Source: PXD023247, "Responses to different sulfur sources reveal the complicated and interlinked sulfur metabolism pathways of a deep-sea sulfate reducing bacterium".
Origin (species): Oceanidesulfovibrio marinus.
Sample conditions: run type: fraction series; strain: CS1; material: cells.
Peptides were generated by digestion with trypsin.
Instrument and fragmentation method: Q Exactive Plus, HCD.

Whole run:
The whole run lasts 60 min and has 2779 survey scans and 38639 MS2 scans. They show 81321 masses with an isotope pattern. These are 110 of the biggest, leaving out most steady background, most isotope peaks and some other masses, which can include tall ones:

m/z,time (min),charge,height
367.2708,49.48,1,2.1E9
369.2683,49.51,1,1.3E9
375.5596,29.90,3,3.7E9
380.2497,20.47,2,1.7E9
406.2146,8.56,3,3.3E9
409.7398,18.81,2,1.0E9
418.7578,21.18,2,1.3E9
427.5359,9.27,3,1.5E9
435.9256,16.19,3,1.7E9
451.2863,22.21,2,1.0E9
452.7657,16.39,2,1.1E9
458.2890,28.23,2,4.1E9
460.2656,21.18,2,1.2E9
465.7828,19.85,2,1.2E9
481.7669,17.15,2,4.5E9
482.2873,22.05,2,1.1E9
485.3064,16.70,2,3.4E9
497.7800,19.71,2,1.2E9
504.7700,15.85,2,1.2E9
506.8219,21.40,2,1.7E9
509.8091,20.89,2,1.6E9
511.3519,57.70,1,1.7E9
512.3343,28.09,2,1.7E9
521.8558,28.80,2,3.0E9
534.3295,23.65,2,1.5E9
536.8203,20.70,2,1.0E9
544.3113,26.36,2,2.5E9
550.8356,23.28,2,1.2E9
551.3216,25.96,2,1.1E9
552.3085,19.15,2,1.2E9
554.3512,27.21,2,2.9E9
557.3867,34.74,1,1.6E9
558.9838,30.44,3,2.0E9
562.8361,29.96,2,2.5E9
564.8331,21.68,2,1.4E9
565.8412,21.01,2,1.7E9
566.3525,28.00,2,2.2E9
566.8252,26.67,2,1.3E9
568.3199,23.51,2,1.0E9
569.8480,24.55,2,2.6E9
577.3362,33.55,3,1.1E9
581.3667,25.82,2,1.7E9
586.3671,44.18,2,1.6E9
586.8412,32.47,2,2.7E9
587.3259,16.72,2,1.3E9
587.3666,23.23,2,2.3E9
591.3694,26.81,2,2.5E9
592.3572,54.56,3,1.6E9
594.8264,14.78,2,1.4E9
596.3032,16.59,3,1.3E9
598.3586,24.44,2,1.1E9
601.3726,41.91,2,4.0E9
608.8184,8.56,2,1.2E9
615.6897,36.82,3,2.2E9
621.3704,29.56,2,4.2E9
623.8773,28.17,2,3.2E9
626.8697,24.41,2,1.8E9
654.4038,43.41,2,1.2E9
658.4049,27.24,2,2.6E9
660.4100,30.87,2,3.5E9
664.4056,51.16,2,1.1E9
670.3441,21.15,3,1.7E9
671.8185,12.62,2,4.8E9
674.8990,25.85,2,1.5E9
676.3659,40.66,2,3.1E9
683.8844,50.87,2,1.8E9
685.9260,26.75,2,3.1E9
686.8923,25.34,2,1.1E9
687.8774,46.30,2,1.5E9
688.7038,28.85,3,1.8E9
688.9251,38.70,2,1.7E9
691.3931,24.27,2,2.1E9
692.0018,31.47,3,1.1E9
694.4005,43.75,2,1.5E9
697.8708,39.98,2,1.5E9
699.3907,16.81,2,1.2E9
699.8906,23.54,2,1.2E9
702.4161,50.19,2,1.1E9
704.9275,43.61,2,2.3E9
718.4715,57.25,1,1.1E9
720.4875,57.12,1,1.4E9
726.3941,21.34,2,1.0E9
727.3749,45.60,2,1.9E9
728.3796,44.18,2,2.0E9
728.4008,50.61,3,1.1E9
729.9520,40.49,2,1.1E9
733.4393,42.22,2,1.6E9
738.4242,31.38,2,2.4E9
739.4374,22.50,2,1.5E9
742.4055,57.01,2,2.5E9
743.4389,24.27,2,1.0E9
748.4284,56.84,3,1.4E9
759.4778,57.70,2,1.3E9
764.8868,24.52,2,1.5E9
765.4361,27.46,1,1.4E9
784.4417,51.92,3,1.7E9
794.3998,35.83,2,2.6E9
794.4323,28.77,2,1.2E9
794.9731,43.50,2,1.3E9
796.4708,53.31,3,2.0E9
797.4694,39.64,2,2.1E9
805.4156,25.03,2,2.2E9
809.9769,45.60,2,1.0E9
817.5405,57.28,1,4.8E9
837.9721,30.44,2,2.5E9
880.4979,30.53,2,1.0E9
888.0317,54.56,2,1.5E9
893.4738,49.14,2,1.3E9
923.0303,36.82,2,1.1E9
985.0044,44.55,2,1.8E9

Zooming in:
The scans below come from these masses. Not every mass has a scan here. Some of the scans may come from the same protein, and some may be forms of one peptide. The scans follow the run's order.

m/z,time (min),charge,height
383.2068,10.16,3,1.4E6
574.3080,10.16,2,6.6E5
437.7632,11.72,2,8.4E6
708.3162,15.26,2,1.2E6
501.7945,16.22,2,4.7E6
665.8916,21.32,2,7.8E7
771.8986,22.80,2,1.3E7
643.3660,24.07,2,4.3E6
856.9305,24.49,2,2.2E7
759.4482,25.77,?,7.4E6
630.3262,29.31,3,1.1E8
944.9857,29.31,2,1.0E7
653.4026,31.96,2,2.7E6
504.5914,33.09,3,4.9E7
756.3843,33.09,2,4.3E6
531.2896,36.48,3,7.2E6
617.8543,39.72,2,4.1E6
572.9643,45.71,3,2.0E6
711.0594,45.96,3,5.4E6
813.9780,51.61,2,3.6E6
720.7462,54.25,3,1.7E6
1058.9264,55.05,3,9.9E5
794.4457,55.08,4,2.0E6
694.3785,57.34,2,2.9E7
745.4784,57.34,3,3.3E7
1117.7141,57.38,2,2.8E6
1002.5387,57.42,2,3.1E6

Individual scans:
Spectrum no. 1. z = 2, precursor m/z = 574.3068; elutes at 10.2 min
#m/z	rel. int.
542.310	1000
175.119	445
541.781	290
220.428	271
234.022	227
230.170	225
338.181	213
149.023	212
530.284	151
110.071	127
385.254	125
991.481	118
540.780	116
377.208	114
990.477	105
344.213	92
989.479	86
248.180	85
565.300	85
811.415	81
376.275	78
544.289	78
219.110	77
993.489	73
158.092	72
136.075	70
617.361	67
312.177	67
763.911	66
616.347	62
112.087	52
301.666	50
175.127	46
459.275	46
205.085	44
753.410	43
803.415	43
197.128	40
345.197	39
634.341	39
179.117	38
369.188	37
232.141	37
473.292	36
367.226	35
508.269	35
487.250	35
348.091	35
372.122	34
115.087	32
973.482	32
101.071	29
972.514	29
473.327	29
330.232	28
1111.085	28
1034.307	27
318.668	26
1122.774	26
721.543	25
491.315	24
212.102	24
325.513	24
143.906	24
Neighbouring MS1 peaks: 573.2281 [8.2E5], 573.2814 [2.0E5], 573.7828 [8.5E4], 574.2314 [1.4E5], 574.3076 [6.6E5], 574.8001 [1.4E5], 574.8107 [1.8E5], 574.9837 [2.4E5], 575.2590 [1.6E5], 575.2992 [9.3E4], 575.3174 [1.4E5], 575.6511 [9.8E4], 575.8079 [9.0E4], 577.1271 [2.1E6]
Suggested sequence: (+229.16)-DVTAHYGR
Confidence: fairly confident, 95%
Source protein: ABC transporter ATP-binding protein (E8L03_13500, A0ABX6NH04)
Fragment assignments: immonium H (110.071), immonium R-NH3 (112.087), immonium Y (136.075), y1-NH3 (158.092), y1 (175.119), whole tag (230.170), y2 (232.141), b1 (345.197), b5²⁺ (377.208), b7²⁺ (487.250), precursor-H2O²⁺ (565.300), b4 (616.347), b5 (753.410), y7 (803.415), b7 (973.482)

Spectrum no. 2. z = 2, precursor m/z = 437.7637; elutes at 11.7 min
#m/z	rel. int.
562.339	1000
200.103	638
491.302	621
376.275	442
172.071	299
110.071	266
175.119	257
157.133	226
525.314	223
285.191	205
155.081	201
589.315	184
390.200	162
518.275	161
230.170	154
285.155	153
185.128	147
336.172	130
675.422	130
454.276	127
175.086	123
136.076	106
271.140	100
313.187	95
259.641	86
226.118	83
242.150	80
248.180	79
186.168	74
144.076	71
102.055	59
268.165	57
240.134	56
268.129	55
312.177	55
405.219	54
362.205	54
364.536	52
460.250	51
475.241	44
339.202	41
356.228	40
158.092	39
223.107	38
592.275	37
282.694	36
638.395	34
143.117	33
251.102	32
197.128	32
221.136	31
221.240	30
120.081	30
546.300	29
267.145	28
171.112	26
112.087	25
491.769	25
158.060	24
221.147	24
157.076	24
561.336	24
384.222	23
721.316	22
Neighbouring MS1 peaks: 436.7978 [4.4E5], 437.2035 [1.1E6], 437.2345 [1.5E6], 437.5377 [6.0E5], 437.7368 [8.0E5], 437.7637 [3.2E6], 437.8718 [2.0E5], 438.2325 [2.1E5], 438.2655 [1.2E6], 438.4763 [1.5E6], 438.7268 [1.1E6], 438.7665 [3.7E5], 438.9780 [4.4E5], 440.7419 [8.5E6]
Suggested sequence: AGALADK(+229.16)
Confidence: fairly confident, 85%
Source protein: Uncharacterized protein (DQK91_13255, A0A6P1ZG23)
Fragment assignments: b3 (200.103), whole tag (230.170), internal GAL (242.150), a4 (285.191), b4 (313.187), a5 (356.228), y1 (376.275), b5 (384.222), y2 (491.302), y3 (562.339), y4 (675.422)

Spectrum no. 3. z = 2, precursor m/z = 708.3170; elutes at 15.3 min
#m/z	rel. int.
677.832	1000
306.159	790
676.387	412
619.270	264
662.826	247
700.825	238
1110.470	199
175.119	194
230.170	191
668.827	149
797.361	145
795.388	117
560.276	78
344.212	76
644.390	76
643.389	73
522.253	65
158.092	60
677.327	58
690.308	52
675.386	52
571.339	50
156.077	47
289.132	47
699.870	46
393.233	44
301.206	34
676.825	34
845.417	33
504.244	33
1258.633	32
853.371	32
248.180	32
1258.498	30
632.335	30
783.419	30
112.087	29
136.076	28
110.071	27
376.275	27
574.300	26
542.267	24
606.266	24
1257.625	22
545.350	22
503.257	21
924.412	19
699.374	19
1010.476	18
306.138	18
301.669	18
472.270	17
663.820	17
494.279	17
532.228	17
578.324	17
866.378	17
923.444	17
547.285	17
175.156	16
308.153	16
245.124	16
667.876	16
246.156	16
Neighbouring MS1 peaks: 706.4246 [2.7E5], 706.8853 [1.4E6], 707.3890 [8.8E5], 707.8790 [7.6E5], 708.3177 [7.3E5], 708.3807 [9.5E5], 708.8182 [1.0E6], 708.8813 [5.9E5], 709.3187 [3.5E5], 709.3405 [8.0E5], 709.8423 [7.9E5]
Suggested sequence: (+229.16)-NC(+57.02)N(+0.98)AYAADMR
Confidence: confident, 99%
Source protein: Universal stress protein (E8L03_20080, A0ABX6NN17)
Fragment assignments: immonium R-NH3 (112.087), immonium Y (136.076), y1-NH3 (158.092), y1 (175.119), whole tag (230.170), y2-NH3 (289.132), y2 (306.159), b1 (344.212), b2 (504.244), b3 (619.270), b4 (690.308), y7 (797.361), b5 (853.371), b6 (924.412), b8 (1110.470)

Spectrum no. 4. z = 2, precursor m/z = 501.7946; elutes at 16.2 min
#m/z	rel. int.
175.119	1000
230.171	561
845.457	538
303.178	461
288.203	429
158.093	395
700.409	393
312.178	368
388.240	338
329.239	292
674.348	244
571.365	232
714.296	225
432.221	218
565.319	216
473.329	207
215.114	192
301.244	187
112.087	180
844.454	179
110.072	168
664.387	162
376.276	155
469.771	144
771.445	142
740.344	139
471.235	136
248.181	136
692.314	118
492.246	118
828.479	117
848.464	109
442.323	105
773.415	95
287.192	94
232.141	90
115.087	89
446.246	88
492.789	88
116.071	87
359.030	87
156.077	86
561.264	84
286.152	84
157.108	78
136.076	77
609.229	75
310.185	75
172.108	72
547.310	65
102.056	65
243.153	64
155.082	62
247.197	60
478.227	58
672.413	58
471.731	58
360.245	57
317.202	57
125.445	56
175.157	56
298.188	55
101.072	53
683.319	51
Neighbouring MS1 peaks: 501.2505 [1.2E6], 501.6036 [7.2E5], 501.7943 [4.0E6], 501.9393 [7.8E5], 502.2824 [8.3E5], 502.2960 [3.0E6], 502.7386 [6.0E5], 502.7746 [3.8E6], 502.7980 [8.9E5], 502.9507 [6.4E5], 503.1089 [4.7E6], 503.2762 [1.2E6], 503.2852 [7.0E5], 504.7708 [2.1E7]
Suggested sequence: (+229.16)-VIEEAGR
Confidence: confident, 99%
Source protein: Uncharacterized protein (DQK91_08640, A0A6P1ZHI4)
Fragment assignments: immonium E (102.056), immonium R-NH3 (112.087), y1-H2O (157.108), y1-NH3 (158.093), y1 (175.119), y2-NH3 (215.114), whole tag (230.171), y2 (232.141), y3-NH3 (286.152), a1 (301.244), y3 (303.178), b1 (329.239), y4 (432.221), b2 (442.323), precursor-H2O²⁺ (492.789), y5 (561.264), b3 (571.365), a4 (672.413), y6 (674.348), b4 (700.409), b5 (771.445)

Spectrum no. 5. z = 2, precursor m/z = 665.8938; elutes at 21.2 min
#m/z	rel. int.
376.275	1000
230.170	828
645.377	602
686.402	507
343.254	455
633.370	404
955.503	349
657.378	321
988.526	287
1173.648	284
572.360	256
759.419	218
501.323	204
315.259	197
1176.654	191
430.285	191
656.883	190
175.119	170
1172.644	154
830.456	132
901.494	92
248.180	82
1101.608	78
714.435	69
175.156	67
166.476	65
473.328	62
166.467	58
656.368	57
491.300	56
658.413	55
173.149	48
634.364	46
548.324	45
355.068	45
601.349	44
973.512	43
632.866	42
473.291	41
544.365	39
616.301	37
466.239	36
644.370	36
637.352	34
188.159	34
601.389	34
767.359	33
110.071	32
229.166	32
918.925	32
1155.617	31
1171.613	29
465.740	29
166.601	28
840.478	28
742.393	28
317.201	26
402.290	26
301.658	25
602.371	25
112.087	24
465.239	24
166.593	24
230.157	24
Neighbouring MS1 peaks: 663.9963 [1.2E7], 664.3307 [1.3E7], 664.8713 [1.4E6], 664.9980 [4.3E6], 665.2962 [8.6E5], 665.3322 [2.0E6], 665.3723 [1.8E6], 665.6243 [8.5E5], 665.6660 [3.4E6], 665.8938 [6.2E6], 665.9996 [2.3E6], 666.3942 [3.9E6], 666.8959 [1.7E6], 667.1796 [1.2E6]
Suggested sequence: (+229.16)-LSAANPGDK(+229.16)
Confidence: confident, 99%
Source protein: Dihydroorotate dehydrogenase electron transfer subunit (DQK91_20005, A0A6P1ZAX2)
Fragment assignments: whole tag (230.170), a1 (315.259), b1 (343.254), y1 (376.275), a2 (402.290), b2 (430.285), y2-H2O (473.291), a3 (473.328), y2 (491.300), b3 (501.323), a4 (544.365), y3 (548.324), b4 (572.360), y4 (645.377), precursor-H2O²⁺ (656.883), precursor-NH3²⁺ (657.378), b5 (686.402), y5-NH3 (742.393), y5 (759.419), y6 (830.456), b7 (840.478), y7 (901.494), b8 (955.503), y8 (988.526)

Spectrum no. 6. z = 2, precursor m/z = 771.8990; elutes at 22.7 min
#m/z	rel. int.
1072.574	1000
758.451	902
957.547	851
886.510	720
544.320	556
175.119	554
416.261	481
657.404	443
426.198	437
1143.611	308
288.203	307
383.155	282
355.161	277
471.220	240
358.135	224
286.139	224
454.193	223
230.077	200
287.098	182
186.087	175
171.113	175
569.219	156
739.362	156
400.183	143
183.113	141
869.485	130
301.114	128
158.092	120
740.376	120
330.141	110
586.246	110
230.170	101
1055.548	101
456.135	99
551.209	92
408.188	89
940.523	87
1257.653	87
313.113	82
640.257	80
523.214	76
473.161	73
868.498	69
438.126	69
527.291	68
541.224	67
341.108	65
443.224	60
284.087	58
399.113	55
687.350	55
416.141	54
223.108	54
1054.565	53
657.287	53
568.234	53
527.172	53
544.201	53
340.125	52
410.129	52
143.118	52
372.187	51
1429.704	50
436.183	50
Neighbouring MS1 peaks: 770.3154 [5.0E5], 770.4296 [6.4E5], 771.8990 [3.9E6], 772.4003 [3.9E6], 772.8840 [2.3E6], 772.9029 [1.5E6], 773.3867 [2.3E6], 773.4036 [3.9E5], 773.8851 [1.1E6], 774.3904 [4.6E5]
Suggested sequence: LGDNADAQTLQQLR
Confidence: confident, 99%
Source protein: Uncharacterized protein (DQK91_13255, A0A6P1ZG23)
Fragment assignments: a2 (143.118), y1-NH3 (158.092), b2 (171.113), y1 (175.119), internal NA (186.087), internal DN (230.077), b3 (286.139), internal GDN (287.098), y2 (288.203), internal DNA (301.114), internal GDNA (358.135), a4 (372.187), b4-NH3 (383.155), b4 (400.183), internal DNAD (416.141), y3 (416.261), a5 (443.224), b5-NH3 (454.193), b5 (471.220), y4-NH3 (527.291), y4 (544.320), b6-H2O (568.234), b6-NH3 (569.219), b6 (586.246), b7-NH3 (640.257), b7 (657.287), y5 (657.404), y6 (758.451), y7-H2O (868.498), y7-NH3 (869.485), y7 (886.510), y8-NH3 (940.523), y8 (957.547), y9-H2O (1054.565), y9-NH3 (1055.548), y9 (1072.574), y10 (1143.611), y11 (1257.653), y13 (1429.704)

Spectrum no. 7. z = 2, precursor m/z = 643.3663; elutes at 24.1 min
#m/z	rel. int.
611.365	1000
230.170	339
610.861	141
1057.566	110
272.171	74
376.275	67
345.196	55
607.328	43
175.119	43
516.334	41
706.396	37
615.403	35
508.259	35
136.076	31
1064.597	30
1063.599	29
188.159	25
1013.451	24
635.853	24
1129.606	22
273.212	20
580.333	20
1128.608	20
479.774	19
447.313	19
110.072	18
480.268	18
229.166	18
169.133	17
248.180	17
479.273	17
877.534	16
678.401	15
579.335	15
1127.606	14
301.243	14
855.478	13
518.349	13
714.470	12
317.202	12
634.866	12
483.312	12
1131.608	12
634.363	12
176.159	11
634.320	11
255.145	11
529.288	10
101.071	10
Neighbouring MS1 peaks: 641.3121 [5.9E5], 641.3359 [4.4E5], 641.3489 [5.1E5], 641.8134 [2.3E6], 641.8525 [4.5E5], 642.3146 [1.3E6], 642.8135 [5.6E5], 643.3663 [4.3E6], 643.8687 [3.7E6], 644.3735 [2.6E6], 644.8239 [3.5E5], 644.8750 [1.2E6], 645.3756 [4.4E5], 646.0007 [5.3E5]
Suggested sequence: (+229.16)-DYVVGM(+15.99)K(+229.16)
Confidence: fairly confident, 90%
Source protein: Dihydrodipicolinate synthase family protein (E8L03_00905, A0ABX6NAF6)
Fragment assignments: immonium Y (136.076), whole tag (230.170), a1 (317.202), b1 (345.196), y1 (376.275), a2 (480.268), b2 (508.259), y3-CH4SO (516.334), a3 (579.335), y3 (580.333), b3 (607.328), precursor-CH4SO²⁺ (611.365), y4-CH4SO (615.403), precursor-H2O²⁺ (634.363), precursor-H2O²⁺ M+1 (634.866), a4 (678.401), b4 (706.396), y5-CH4SO (714.470), y6-CH4SO (877.534)

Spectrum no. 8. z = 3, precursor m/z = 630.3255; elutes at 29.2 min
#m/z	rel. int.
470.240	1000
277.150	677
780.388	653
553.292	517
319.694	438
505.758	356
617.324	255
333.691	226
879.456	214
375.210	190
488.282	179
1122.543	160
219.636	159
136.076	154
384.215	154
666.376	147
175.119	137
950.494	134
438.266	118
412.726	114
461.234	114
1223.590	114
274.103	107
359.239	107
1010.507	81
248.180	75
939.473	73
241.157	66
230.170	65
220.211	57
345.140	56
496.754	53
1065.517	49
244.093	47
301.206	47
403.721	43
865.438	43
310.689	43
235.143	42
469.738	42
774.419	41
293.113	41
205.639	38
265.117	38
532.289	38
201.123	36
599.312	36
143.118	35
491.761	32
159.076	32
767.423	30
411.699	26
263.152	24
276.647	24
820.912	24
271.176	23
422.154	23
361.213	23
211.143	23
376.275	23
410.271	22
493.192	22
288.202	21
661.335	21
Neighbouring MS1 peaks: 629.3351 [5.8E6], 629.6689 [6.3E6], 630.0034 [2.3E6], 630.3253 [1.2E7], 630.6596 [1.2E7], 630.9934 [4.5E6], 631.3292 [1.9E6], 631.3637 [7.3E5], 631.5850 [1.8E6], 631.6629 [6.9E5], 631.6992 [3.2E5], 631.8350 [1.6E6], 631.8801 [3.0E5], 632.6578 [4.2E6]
Suggested sequence: (+229.16)-AHDITGDAVYEEALR
Confidence: confident, 99%
Source protein: Uncharacterized protein (E8L03_19600, A0ABX6NJZ6)
Fragment assignments: immonium Y (136.076), internal TG (159.076), y1 (175.119), b2²⁺ (219.636), whole tag (230.170), internal GDA (244.093), internal YE-CO (265.117), y2-NH3 (271.176), internal TGD (274.103), b3²⁺ (277.150), y2 (288.202), internal YE (293.113), b1 (301.206), b4²⁺ (333.691), internal TGDA (345.140), y3 (359.239), b5-H2O²⁺ (375.210), b5²⁺ (384.215), b6-H2O²⁺ (403.721), a2 (410.271), b6²⁺ (412.726), internal YEE (422.154), b2 (438.266), b7-H2O²⁺ (461.234), b7²⁺ (470.240), y4 (488.282), internal YEEA (493.192), b8-H2O²⁺ (496.754), b8²⁺ (505.758), b3 (553.292), y5-H2O (599.312), y5 (617.324), b4 (666.376), b5 (767.423), y6 (780.388), y7 (879.456), b7 (939.473), y8 (950.494), b8 (1010.507), y9 (1065.517), y10 (1122.543), y11 (1223.590)

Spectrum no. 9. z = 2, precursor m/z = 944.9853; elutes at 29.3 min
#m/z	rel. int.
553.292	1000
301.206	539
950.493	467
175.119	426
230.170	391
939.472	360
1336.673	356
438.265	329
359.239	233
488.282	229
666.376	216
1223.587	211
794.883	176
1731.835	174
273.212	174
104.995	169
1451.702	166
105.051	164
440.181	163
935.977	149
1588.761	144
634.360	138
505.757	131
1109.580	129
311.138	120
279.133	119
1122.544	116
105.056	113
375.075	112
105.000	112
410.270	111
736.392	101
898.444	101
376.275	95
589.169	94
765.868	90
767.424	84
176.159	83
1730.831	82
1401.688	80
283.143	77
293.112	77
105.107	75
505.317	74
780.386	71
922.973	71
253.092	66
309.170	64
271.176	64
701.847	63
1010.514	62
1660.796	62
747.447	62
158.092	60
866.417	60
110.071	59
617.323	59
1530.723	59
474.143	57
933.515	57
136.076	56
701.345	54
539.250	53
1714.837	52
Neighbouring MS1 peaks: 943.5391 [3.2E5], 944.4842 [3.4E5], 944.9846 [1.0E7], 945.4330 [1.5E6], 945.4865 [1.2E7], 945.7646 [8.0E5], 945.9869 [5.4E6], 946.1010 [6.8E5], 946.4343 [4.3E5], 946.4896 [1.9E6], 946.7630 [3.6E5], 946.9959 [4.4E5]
The same neutral mass as scan 8, in a different charge state and at about the same time. Shared peaks include scan 8's y1, y3, y4, y5, y6, y8, y10 and y11.
Suggested sequence: (+229.16)-AHDITGDAVYEEALR
Confidence: confident, 99%
Source protein: Uncharacterized protein (E8L03_19600, A0ABX6NJZ6)
Fragment assignments: immonium H (110.071), immonium Y (136.076), y1-NH3 (158.092), y1 (175.119), whole tag (230.170), internal HD (253.092), y2-NH3 (271.176), a1 (273.212), internal YE (293.112), b1 (301.206), y3 (359.239), a2 (410.270), b2 (438.265), y4 (488.282), b8²⁺ (505.757), b3 (553.292), y5 (617.323), b4 (666.376), b11²⁺ (701.345), b11²⁺ M+1 (701.847), b12²⁺ (765.868), b5 (767.424), y6 (780.386), y14²⁺ (794.883), precursor-H2O²⁺ (935.977), b7 (939.472), y8 (950.493), b8 (1010.514), b9 (1109.580), y10 (1122.544), y11 (1223.587), y12 (1336.673), b11 (1401.688), y13 (1451.702), b12 (1530.723), y14 (1588.761), b14 (1714.837)

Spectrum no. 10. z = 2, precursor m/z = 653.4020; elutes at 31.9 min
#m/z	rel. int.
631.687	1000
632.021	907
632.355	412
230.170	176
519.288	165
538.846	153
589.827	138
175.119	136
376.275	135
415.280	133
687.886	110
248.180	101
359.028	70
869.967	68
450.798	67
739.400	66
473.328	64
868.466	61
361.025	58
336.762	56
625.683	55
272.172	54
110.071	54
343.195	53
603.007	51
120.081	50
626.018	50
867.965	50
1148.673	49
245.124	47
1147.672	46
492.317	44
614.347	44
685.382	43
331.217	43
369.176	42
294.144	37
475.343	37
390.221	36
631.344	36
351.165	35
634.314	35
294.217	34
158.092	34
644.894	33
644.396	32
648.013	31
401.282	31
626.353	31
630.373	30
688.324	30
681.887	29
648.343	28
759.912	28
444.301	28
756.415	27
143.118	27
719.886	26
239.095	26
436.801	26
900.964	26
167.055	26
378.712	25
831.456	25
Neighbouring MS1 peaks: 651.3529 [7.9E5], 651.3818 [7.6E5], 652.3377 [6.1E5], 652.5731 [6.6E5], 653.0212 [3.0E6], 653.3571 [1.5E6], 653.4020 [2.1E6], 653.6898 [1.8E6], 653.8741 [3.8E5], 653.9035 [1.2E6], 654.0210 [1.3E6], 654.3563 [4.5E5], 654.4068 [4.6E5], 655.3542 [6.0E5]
Suggested sequence: (+229.16)-TIC(+57.02)NIVK(+229.16)
Confidence: tentative, 40%
Source protein: ABC transporter ATP-binding protein (E8L03_13500, A0ABX6NH04), if the peptide is right
Fragment assignments: whole tag (230.170), b1 (331.217), y1 (376.275), b2 (444.301), y2 (475.343), precursor-H2O²⁺ (644.396), precursor-H2O²⁺ M+1 (644.894), b5 (831.456)

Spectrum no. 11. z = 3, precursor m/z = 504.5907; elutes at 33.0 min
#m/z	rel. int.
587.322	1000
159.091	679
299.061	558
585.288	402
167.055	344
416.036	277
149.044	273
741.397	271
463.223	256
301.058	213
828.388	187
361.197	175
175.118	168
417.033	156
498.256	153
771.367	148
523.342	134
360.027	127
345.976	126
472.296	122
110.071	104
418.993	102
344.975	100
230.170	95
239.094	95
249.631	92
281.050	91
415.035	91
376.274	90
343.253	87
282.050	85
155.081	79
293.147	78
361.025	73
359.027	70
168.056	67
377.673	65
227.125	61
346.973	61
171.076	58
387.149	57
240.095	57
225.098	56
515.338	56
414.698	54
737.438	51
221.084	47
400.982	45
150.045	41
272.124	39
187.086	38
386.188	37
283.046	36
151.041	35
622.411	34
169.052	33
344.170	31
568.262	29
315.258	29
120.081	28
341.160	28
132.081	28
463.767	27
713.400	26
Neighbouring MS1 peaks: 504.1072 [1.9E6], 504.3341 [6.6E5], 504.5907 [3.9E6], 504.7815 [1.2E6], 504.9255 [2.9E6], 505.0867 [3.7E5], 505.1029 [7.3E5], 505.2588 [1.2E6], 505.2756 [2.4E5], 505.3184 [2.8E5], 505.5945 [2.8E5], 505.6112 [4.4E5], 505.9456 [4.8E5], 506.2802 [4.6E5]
Suggested sequence: (+229.16)-LEDPGWSHWR
Confidence: confident, 99%
Source protein: Dihydroorotate dehydrogenase electron transfer subunit (DQK91_20005, A0A6P1ZAX2)
Fragment assignments: immonium H (110.071), internal PG (155.081), immonium W (159.091), y1 (175.118), internal SH (225.098), whole tag (230.170), y3²⁺ (249.631), y4²⁺ (293.147), a1 (315.258), internal PGW (341.160), b1 (343.253), y2-NH3 (344.170), y2 (361.197), y5-NH3²⁺ (377.673), y5²⁺ (386.188), y6²⁺ (414.698), y7²⁺ (463.223), b2 (472.296), y3 (498.256), y4-NH3 (568.262), y4 (585.288), b3 (587.322), a5 (713.400), b5 (741.397), y5 (771.367), y6 (828.388)

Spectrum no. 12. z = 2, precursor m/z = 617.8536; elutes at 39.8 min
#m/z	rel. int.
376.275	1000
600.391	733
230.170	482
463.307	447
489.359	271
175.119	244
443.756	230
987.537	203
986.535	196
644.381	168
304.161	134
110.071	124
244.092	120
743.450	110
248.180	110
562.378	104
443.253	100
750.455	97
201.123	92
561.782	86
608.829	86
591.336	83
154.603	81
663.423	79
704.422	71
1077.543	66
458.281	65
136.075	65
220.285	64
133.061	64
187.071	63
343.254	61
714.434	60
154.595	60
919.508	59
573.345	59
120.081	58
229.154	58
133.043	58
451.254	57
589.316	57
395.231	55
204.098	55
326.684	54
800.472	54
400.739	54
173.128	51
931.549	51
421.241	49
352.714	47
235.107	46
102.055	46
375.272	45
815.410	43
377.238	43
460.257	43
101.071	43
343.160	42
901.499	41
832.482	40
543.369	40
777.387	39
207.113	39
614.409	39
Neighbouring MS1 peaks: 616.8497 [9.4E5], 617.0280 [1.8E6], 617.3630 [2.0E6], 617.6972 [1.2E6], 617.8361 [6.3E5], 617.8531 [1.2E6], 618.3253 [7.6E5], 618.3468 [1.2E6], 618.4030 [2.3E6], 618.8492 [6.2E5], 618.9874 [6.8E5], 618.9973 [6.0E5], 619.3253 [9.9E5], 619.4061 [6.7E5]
Suggested sequence: (+229.16)-FLQLAEER
Confidence: fairly confident, 90%
Source protein: Uncharacterized protein (E8L03_19600, A0ABX6NJZ6)
Fragment assignments: immonium Q (101.071), immonium E (102.055), immonium F (120.081), y1 (175.119), whole tag (230.170), y2 (304.161), b1 (377.238), b4-NH3 (714.434), b6 (931.549)
Probably mixed in: (+229.16)-LTEAVGADISTVSK(+229.16)/3 at m/z 617.03, with y1 (376.275), y2 (463.307), y3 (562.378), b3 (573.345), b4 (644.381), y4 (663.423), b5 (743.450), y5 (750.455), b6 (800.472), b8 (986.535)

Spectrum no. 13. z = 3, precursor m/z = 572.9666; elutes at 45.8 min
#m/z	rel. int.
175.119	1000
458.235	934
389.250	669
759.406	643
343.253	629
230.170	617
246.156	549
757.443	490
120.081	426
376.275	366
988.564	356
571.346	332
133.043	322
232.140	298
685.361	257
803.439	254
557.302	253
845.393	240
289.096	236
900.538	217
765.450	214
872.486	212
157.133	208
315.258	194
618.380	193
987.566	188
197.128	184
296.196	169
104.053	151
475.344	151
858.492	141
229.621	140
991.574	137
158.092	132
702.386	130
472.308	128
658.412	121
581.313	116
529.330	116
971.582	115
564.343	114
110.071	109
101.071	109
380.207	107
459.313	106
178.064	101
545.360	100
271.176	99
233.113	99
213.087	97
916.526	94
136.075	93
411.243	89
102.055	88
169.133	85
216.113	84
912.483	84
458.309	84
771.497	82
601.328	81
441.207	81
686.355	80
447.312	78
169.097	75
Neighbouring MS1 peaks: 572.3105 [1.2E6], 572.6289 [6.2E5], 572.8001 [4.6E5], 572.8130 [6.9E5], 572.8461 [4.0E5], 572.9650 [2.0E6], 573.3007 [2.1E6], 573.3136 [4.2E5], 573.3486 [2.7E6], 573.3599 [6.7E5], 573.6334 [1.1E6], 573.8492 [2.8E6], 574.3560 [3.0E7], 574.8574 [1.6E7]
Suggested sequence: (+229.16)-LPMMGLC(+57.02)QVPEGR
Confidence: confident, 99%
Source protein: ABC transporter ATP-binding protein (E8L03_13500, A0ABX6NH04)
Fragment assignments: immonium Q (101.071), immonium E (102.055), immonium M (104.053), immonium C(cam) (133.043), y1-NH3 (158.092), y1 (175.119), y4²⁺ (229.621), whole tag (230.170), y2 (232.140), a1 (315.258), b1 (343.253), y4-NH3 (441.207), y4 (458.235), y5 (557.302), b3 (571.346), y6 (685.361), b4 (702.386), b5 (759.406), y7 (845.393), b6 (872.486)

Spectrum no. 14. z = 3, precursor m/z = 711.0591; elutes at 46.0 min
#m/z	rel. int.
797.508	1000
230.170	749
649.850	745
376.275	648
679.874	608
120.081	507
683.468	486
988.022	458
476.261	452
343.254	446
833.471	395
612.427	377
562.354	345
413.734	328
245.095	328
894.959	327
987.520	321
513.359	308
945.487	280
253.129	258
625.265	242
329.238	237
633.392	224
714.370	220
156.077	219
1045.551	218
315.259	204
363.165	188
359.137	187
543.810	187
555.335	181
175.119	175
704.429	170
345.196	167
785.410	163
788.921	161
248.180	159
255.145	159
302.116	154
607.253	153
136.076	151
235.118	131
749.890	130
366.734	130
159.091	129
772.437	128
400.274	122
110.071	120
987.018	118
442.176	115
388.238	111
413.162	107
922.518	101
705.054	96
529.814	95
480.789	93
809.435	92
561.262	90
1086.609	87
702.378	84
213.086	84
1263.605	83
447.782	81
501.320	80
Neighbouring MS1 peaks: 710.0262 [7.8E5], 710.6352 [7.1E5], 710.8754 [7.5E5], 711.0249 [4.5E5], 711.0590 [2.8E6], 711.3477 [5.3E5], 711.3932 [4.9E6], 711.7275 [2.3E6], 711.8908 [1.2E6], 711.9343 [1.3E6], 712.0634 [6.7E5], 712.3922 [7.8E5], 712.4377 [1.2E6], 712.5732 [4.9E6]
Suggested sequence: (+229.16)-LPDRDLFPDEAAWK(+229.16)
Confidence: confident, 99%
Source protein: Universal stress protein (E8L03_20080, A0ABX6NN17)
Fragment assignments: immonium F (120.081), immonium W (159.091), whole tag (230.170), a1 (315.259), b1 (343.254), y1 (376.275), b5²⁺ (413.734), b7²⁺ (543.810), b3 (555.335), y2 (562.354), y3 (633.392), b9²⁺ (649.850), y4 (704.429), precursor-H2O³⁺ (705.054), b10²⁺ (714.370), b11²⁺ (749.890), b12²⁺ (785.410), y11²⁺ (788.921), b5-NH3 (809.435), y5 (833.471), y13²⁺ (894.959), b6-NH3 (922.518), y7 (1045.551), b7 (1086.609)

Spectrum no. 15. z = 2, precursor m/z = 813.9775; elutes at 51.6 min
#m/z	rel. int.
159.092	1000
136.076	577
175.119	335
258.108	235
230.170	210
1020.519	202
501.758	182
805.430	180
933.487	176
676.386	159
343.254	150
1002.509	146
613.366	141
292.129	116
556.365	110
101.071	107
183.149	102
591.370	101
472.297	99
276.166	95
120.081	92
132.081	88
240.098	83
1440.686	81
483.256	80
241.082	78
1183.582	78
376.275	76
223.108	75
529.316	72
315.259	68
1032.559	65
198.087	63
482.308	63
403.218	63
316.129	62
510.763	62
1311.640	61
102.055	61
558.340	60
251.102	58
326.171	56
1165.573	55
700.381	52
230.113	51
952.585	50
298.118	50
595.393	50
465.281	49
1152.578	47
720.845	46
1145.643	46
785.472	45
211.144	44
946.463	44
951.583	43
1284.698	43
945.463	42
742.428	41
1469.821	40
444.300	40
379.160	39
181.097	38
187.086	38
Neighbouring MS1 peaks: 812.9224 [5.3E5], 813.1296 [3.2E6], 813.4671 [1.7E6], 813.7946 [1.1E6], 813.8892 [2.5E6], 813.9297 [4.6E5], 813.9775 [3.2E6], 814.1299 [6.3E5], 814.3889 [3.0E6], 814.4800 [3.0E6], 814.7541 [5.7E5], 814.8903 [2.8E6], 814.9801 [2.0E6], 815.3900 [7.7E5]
Suggested sequence: (+229.16)-LSVC(+57.02)TLELPPLR
Confidence: leaning, 75%
Source protein: Hydrogenase (DQK91_14380, A0A6P1ZEV2), if the peptide is right
Fragment assignments: immonium E (102.055), y1 (175.119), whole tag (230.170), a1 (315.259), b1 (343.254), y4-NH3 (465.281), y4 (482.308), y5 (595.393), b7 (1032.559), b8 (1145.643), y11 (1284.698)

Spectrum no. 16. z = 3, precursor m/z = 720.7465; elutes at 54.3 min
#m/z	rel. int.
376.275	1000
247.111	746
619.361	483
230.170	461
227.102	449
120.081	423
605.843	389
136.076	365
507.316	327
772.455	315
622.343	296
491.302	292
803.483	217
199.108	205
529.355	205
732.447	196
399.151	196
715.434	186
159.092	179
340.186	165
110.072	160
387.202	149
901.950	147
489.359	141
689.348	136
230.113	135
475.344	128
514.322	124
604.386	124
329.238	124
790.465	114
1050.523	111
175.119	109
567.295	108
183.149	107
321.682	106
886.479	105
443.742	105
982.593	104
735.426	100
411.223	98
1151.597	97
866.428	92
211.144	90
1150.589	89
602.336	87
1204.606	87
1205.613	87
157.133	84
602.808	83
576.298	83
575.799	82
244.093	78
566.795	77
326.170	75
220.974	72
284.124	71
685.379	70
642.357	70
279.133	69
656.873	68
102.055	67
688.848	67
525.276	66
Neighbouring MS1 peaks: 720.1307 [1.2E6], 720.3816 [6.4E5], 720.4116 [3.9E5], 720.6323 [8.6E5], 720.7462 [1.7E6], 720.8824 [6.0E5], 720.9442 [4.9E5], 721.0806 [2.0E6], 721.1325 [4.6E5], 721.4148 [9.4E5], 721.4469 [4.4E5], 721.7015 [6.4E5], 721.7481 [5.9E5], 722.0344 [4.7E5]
Suggested sequence: (+229.16)-VTVWGPLGNGFAIQDK(+229.16)
Confidence: confident, 99%
Source protein: Dihydroorotate dehydrogenase electron transfer subunit (DQK91_20005, A0A6P1ZAX2)
Fragment assignments: immonium F (120.081), immonium W (159.092), whole tag (230.170), b1 (329.238), y1 (376.275), internal TVW (387.202), y2 (491.302), b3 (529.355), y3-NH3 (602.336), y3 (619.361), b4 (715.434), y4 (732.447), b5 (772.455), y5 (803.483), b7 (982.593)

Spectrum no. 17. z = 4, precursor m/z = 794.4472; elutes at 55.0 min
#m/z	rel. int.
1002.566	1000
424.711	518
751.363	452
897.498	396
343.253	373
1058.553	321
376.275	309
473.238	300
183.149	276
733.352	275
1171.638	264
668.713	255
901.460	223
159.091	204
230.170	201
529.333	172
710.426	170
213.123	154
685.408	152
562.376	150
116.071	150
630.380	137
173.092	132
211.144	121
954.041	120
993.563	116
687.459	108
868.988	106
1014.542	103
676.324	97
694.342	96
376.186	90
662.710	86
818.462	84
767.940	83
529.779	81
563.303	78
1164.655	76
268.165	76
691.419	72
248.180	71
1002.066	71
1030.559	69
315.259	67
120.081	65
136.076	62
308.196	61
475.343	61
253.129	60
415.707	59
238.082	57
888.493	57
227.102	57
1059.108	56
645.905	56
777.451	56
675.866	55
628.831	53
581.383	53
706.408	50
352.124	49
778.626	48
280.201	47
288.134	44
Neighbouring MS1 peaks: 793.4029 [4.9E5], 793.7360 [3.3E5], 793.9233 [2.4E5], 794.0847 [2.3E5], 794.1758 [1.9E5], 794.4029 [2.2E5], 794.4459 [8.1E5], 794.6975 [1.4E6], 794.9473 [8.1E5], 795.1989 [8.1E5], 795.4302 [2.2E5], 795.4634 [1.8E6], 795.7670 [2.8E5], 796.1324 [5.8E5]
Suggested sequence: (+229.16)-GFEMGPPLLPLGTTDEEK(+229.16)LESVK(+229.16)
Confidence: confident, 99%
Source protein: Dihydrodipicolinate synthase family protein (E8L03_00905, A0ABX6NAF6)
Fragment assignments: immonium F (120.081), internal PL-CO (183.149), internal PL (211.144), whole tag (230.170), internal PLG (268.165), internal PPL (308.196), y1 (376.275), y2 (475.343), y3 (562.376), b3 (563.303), y6²⁺ (581.383), y7²⁺ (645.905), y14³⁺ (668.713), y4 (691.419), b4 (694.342), y15³⁺ (706.408), y8²⁺ (710.426), b5-H2O (733.352), b5 (751.363), y9²⁺ (767.940), y10²⁺ (818.462), y11²⁺ (868.988), y12-H2O²⁺ (888.493), y12²⁺ (897.498), y13²⁺ (954.041), y14-H2O²⁺ (993.563), y14²⁺ (1002.566), a8 (1030.559), b8 (1058.553), y15²⁺ (1059.108), b9 (1171.638)

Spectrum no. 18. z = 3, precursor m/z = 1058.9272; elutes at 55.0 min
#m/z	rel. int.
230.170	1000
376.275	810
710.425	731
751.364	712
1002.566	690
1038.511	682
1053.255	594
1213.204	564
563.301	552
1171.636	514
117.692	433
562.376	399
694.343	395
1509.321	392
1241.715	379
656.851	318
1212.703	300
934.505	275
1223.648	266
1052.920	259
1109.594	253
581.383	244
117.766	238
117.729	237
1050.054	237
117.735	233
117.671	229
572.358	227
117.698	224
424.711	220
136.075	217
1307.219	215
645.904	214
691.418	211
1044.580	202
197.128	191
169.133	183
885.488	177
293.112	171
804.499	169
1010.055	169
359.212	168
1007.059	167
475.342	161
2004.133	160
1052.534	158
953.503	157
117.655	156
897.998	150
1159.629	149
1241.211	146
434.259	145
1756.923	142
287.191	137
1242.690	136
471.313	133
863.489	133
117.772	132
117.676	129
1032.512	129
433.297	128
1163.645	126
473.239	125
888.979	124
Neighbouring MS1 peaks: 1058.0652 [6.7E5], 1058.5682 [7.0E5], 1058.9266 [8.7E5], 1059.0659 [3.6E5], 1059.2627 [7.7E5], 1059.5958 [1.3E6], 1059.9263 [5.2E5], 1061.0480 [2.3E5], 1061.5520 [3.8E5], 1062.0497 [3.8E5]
Same neutral mass as scan 17, in a different charge state and at about the same time. Recurring here: that scan's y1, y2, y3, y4, y6²⁺, y7²⁺, y8²⁺ and y14²⁺.
Suggested sequence: (+229.16)-GFEMGPPLLPLGTTDEEK(+229.16)LESVK(+229.16)
Confidence: confident, 99%
Source protein: Dihydrodipicolinate synthase family protein (E8L03_00905, A0ABX6NAF6)
Fragment assignments: whole tag (230.170), b1 (287.191), y1 (376.275), b2 (434.259), y2 (475.342), y3 (562.376), b3 (563.301), y6²⁺ (581.383), y7²⁺ (645.904), y4 (691.418), b4 (694.343), y8²⁺ (710.425), b5 (751.364), y5 (804.499), y12-NH3²⁺ (888.979), y14²⁺ (1002.566), precursor-H2O³⁺ (1052.920), precursor-NH3³⁺ (1053.255), b9 (1171.636), y18²⁺ (1212.703), y18²⁺ M+1 (1213.204), y19²⁺ (1241.211), y19²⁺ M+1 (1241.715), y14 (2004.133)

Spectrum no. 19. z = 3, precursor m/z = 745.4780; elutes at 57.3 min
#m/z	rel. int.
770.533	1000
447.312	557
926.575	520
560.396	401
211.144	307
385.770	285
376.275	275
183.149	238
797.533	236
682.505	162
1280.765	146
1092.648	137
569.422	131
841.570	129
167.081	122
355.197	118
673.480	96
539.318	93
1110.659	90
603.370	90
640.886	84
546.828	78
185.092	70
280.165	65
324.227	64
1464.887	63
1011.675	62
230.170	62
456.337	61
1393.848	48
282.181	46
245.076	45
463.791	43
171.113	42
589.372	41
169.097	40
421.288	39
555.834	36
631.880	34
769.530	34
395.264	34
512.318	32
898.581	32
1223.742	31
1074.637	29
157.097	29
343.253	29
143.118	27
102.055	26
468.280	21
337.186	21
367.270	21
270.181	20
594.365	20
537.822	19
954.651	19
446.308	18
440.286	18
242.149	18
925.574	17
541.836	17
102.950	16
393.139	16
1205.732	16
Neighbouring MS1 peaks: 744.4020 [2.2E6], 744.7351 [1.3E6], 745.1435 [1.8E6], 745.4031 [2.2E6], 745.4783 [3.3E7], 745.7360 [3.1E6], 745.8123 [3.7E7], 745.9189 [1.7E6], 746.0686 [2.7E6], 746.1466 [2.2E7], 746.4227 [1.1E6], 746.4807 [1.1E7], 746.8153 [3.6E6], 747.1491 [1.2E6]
Suggested sequence: (+229.16)-LLLLDEPSLGLAPLIAK(+229.16)
Confidence: confident, 99%
Source protein: ABC transporter ATP-binding protein (E8L03_13500, A0ABX6NH04)
Fragment assignments: immonium E (102.055), internal LG-CO (143.118), internal PS-CO (157.097), internal PS-H2O (167.081), internal AP (169.097), internal LG (171.113), internal PL-CO (183.149), internal PS (185.092), internal PL (211.144), whole tag (230.170), internal GLA (242.149), internal DE (245.076), internal LAP (282.181), internal PLI (324.227), b1 (343.253), internal PSLG (355.197), y1 (376.275), y5²⁺ (385.770), internal LAPL (395.264), y6²⁺ (421.288), y2 (447.312), b2 (456.337), internal PSLGL (468.280), internal PSLGLA (539.318), y3 (560.396), b3 (569.422), y4 (673.480), b4 (682.505), y5 (770.533), b5 (797.533), y6 (841.570), a6 (898.581), b6 (926.575), y7 (954.651), y8 (1011.675), b8-H2O (1092.648), b8 (1110.659), b9-H2O (1205.732), b9 (1223.742), b10 (1280.765), b11 (1393.848), b12 (1464.887)

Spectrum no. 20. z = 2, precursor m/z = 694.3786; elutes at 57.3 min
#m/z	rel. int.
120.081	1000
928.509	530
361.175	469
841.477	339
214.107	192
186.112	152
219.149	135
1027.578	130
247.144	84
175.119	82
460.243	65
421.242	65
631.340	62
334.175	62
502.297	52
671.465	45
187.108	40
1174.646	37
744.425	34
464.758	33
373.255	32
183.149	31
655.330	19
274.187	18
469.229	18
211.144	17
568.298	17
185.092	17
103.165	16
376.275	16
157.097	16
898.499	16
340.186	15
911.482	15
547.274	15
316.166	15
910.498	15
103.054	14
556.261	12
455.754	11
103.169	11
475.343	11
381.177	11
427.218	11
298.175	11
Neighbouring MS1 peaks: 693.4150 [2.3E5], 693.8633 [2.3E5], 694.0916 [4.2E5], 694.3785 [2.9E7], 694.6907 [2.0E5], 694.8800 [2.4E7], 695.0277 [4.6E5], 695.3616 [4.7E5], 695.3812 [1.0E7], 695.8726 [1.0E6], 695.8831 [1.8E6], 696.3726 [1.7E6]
Suggested sequence: no peptide assigned

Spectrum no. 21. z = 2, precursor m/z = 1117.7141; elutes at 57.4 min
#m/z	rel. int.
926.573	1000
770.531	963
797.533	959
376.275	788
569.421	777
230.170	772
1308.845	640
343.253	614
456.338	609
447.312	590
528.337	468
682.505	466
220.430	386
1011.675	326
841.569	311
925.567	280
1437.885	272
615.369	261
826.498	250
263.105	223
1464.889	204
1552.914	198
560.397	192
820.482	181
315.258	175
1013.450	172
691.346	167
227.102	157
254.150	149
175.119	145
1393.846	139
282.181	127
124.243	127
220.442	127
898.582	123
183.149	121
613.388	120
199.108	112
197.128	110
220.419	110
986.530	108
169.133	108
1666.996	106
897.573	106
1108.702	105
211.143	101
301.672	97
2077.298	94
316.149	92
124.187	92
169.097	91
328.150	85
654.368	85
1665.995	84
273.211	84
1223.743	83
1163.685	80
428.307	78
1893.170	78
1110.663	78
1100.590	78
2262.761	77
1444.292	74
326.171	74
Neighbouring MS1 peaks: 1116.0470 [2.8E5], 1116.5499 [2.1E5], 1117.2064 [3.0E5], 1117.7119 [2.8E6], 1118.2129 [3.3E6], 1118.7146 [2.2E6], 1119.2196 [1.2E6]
Same neutral mass as scan 19, in a different charge state and at about the same time. The peaks in common include that scan's b11, b12, y1, y2, y3, y5, y6 and y8.
Suggested sequence: (+229.16)-LLLLDEPSLGLAPLIAK(+229.16)
Confidence: confident, 99%
Source protein: ABC transporter ATP-binding protein (E8L03_13500, A0ABX6NH04)
Fragment assignments: internal AP (169.097), internal PL-CO (183.149), internal EP-CO (199.108), internal PL (211.143), internal EP (227.102), whole tag (230.170), internal LAP (282.181), a1 (315.258), b1 (343.253), y1 (376.275), y2 (447.312), b2 (456.338), y3 (560.397), b3 (569.421), b4 (682.505), y5 (770.531), b5 (797.533), y6 (841.569), a6 (898.582), b6 (926.573), y8 (1011.675), precursor-H2O²⁺ (1108.702), b8 (1110.663), b9 (1223.743), y11 (1308.845), b11 (1393.846), y12 (1437.885), b12 (1464.889), y13 (1552.914), y14 (1665.995), y14 M+1 (1666.996)

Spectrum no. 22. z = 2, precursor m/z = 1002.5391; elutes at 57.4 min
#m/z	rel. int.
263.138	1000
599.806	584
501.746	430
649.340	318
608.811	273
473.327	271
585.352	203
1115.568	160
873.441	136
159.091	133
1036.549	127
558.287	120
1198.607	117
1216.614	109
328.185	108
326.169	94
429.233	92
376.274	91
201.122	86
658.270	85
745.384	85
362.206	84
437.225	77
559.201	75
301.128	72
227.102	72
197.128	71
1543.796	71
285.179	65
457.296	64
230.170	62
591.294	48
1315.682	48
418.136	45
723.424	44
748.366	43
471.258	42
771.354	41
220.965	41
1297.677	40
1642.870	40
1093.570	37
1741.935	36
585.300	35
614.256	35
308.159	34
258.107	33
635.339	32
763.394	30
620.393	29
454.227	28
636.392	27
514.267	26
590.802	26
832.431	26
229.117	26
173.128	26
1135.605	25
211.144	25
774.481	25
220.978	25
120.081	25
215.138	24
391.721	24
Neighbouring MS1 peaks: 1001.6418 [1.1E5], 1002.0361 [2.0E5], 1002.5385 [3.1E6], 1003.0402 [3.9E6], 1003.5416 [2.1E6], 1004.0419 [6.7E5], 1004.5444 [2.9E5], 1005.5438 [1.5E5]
Suggested sequence: (+229.16)-NIQC(+57.02)QELTVLDVVPF
Confidence: confident, 99%
Source protein: Dihydroorotate dehydrogenase electron transfer subunit (DQK91_20005, A0A6P1ZAX2)
Fragment assignments: immonium F (120.081), whole tag (230.170), y2 (263.138), internal VLD (328.185), y3 (362.206), internal C(+57.02)QE (418.136), internal TVLD (429.233), b2 (457.296), y5-H2O (558.287), b3 (585.352), b4 (745.384), b5 (873.441), b7 (1115.568), b8-H2O (1198.607), b8 (1216.614), b9-H2O (1297.677), b9 (1315.682), b11 (1543.796), b12 (1642.870), b13 (1741.935)

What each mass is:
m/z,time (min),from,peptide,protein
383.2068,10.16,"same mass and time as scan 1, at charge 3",(+229.16)-DVTAHYGR,ABC transporter ATP-binding protein (A0ABX6NH04)
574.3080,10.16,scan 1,(+229.16)-DVTAHYGR,ABC transporter ATP-binding protein (A0ABX6NH04)
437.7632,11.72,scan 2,AGALADK(+229.16),Uncharacterized protein (A0A6P1ZG23)
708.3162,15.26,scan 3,(+229.16)-NC(+57.02)N(+0.98)AYAADMR,Universal stress protein (A0ABX6NN17)
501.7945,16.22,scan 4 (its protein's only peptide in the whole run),(+229.16)-VIEEAGR,Uncharacterized protein (A0A6P1ZHI4) (rests on one peptide)
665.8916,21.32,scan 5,(+229.16)-LSAANPGDK(+229.16),Dihydroorotate dehydrogenase electron transfer subunit (A0A6P1ZAX2)
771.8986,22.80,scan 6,LGDNADAQTLQQLR,Uncharacterized protein (A0A6P1ZG23)
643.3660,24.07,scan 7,(+229.16)-DYVVGM(+15.99)K(+229.16),Dihydrodipicolinate synthase family protein (A0ABX6NAF6)
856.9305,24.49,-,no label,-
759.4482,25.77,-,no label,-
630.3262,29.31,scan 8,(+229.16)-AHDITGDAVYEEALR,Uncharacterized protein (A0ABX6NJZ6)
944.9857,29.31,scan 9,(+229.16)-AHDITGDAVYEEALR,Uncharacterized protein (A0ABX6NJZ6)
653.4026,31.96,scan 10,(+229.16)-TIC(+57.02)NIVK(+229.16) (only a guess),"ABC transporter ATP-binding protein (A0ABX6NH04), if the peptide is right"
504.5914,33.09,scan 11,(+229.16)-LEDPGWSHWR,Dihydroorotate dehydrogenase electron transfer subunit (A0A6P1ZAX2)
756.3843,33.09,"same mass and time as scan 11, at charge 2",(+229.16)-LEDPGWSHWR,Dihydroorotate dehydrogenase electron transfer subunit (A0A6P1ZAX2)
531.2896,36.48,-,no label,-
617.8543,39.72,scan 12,(+229.16)-FLQLAEER,Uncharacterized protein (A0ABX6NJZ6)
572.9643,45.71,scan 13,(+229.16)-LPMMGLC(+57.02)QVPEGR,ABC transporter ATP-binding protein (A0ABX6NH04)
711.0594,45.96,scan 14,(+229.16)-LPDRDLFPDEAAWK(+229.16),Universal stress protein (A0ABX6NN17)
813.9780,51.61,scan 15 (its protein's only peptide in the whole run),(+229.16)-LSVC(+57.02)TLELPPLR (uncertain),"Hydrogenase (A0A6P1ZEV2), if the peptide is right (rests on one peptide)"
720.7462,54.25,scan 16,(+229.16)-VTVWGPLGNGFAIQDK(+229.16),Dihydroorotate dehydrogenase electron transfer subunit (A0A6P1ZAX2)
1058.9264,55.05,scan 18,(+229.16)-GFEMGPPLLPLGTTDEEK(+229.16)LESVK(+229.16),Dihydrodipicolinate synthase family protein (A0ABX6NAF6)
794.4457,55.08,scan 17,(+229.16)-GFEMGPPLLPLGTTDEEK(+229.16)LESVK(+229.16),Dihydrodipicolinate synthase family protein (A0ABX6NAF6)
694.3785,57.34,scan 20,no label,-
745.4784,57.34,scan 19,(+229.16)-LLLLDEPSLGLAPLIAK(+229.16),ABC transporter ATP-binding protein (A0ABX6NH04)
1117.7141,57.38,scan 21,(+229.16)-LLLLDEPSLGLAPLIAK(+229.16),ABC transporter ATP-binding protein (A0ABX6NH04)
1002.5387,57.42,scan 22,(+229.16)-NIQC(+57.02)QELTVLDVVPF,Dihydroorotate dehydrogenase electron transfer subunit (A0A6P1ZAX2)

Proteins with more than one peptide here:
- Scans 1, 13, 19 and 21: 3 peptides of ABC transporter ATP-binding protein (E8L03_13500, A0ABX6NH04). These scans cover residues 16-23, 83-95 and 165-181 of its 245 residues. Scan 10 may belong here too.
- Scans 2 and 6: 2 peptides of Uncharacterized protein (DQK91_13255, A0A6P1ZG23). These scans cover residues 121-141 of its 153 residues.
- Scans 3 and 14: 2 peptides of Universal stress protein (E8L03_20080, A0ABX6NN17). These scans cover residues 43-56 and 58-67 of its 164 residues.
- Scans 5, 11, 16 and 22: 4 peptides of Dihydroorotate dehydrogenase electron transfer subunit (DQK91_20005, A0A6P1ZAX2). These scans cover residues 12-26, 41-50 and 96-120 of its 272 residues.
- Scans 7, 17 and 18: 2 peptides of Dihydrodipicolinate synthase family protein (E8L03_00905, A0ABX6NAF6). These scans cover residues 156-162 and 264-286 of its 305 residues.
- Scans 8, 9 and 12: 2 peptides of Uncharacterized protein (E8L03_19600, A0ABX6NJZ6). These scans cover residues 52-66 and 121-128 of its 365 residues.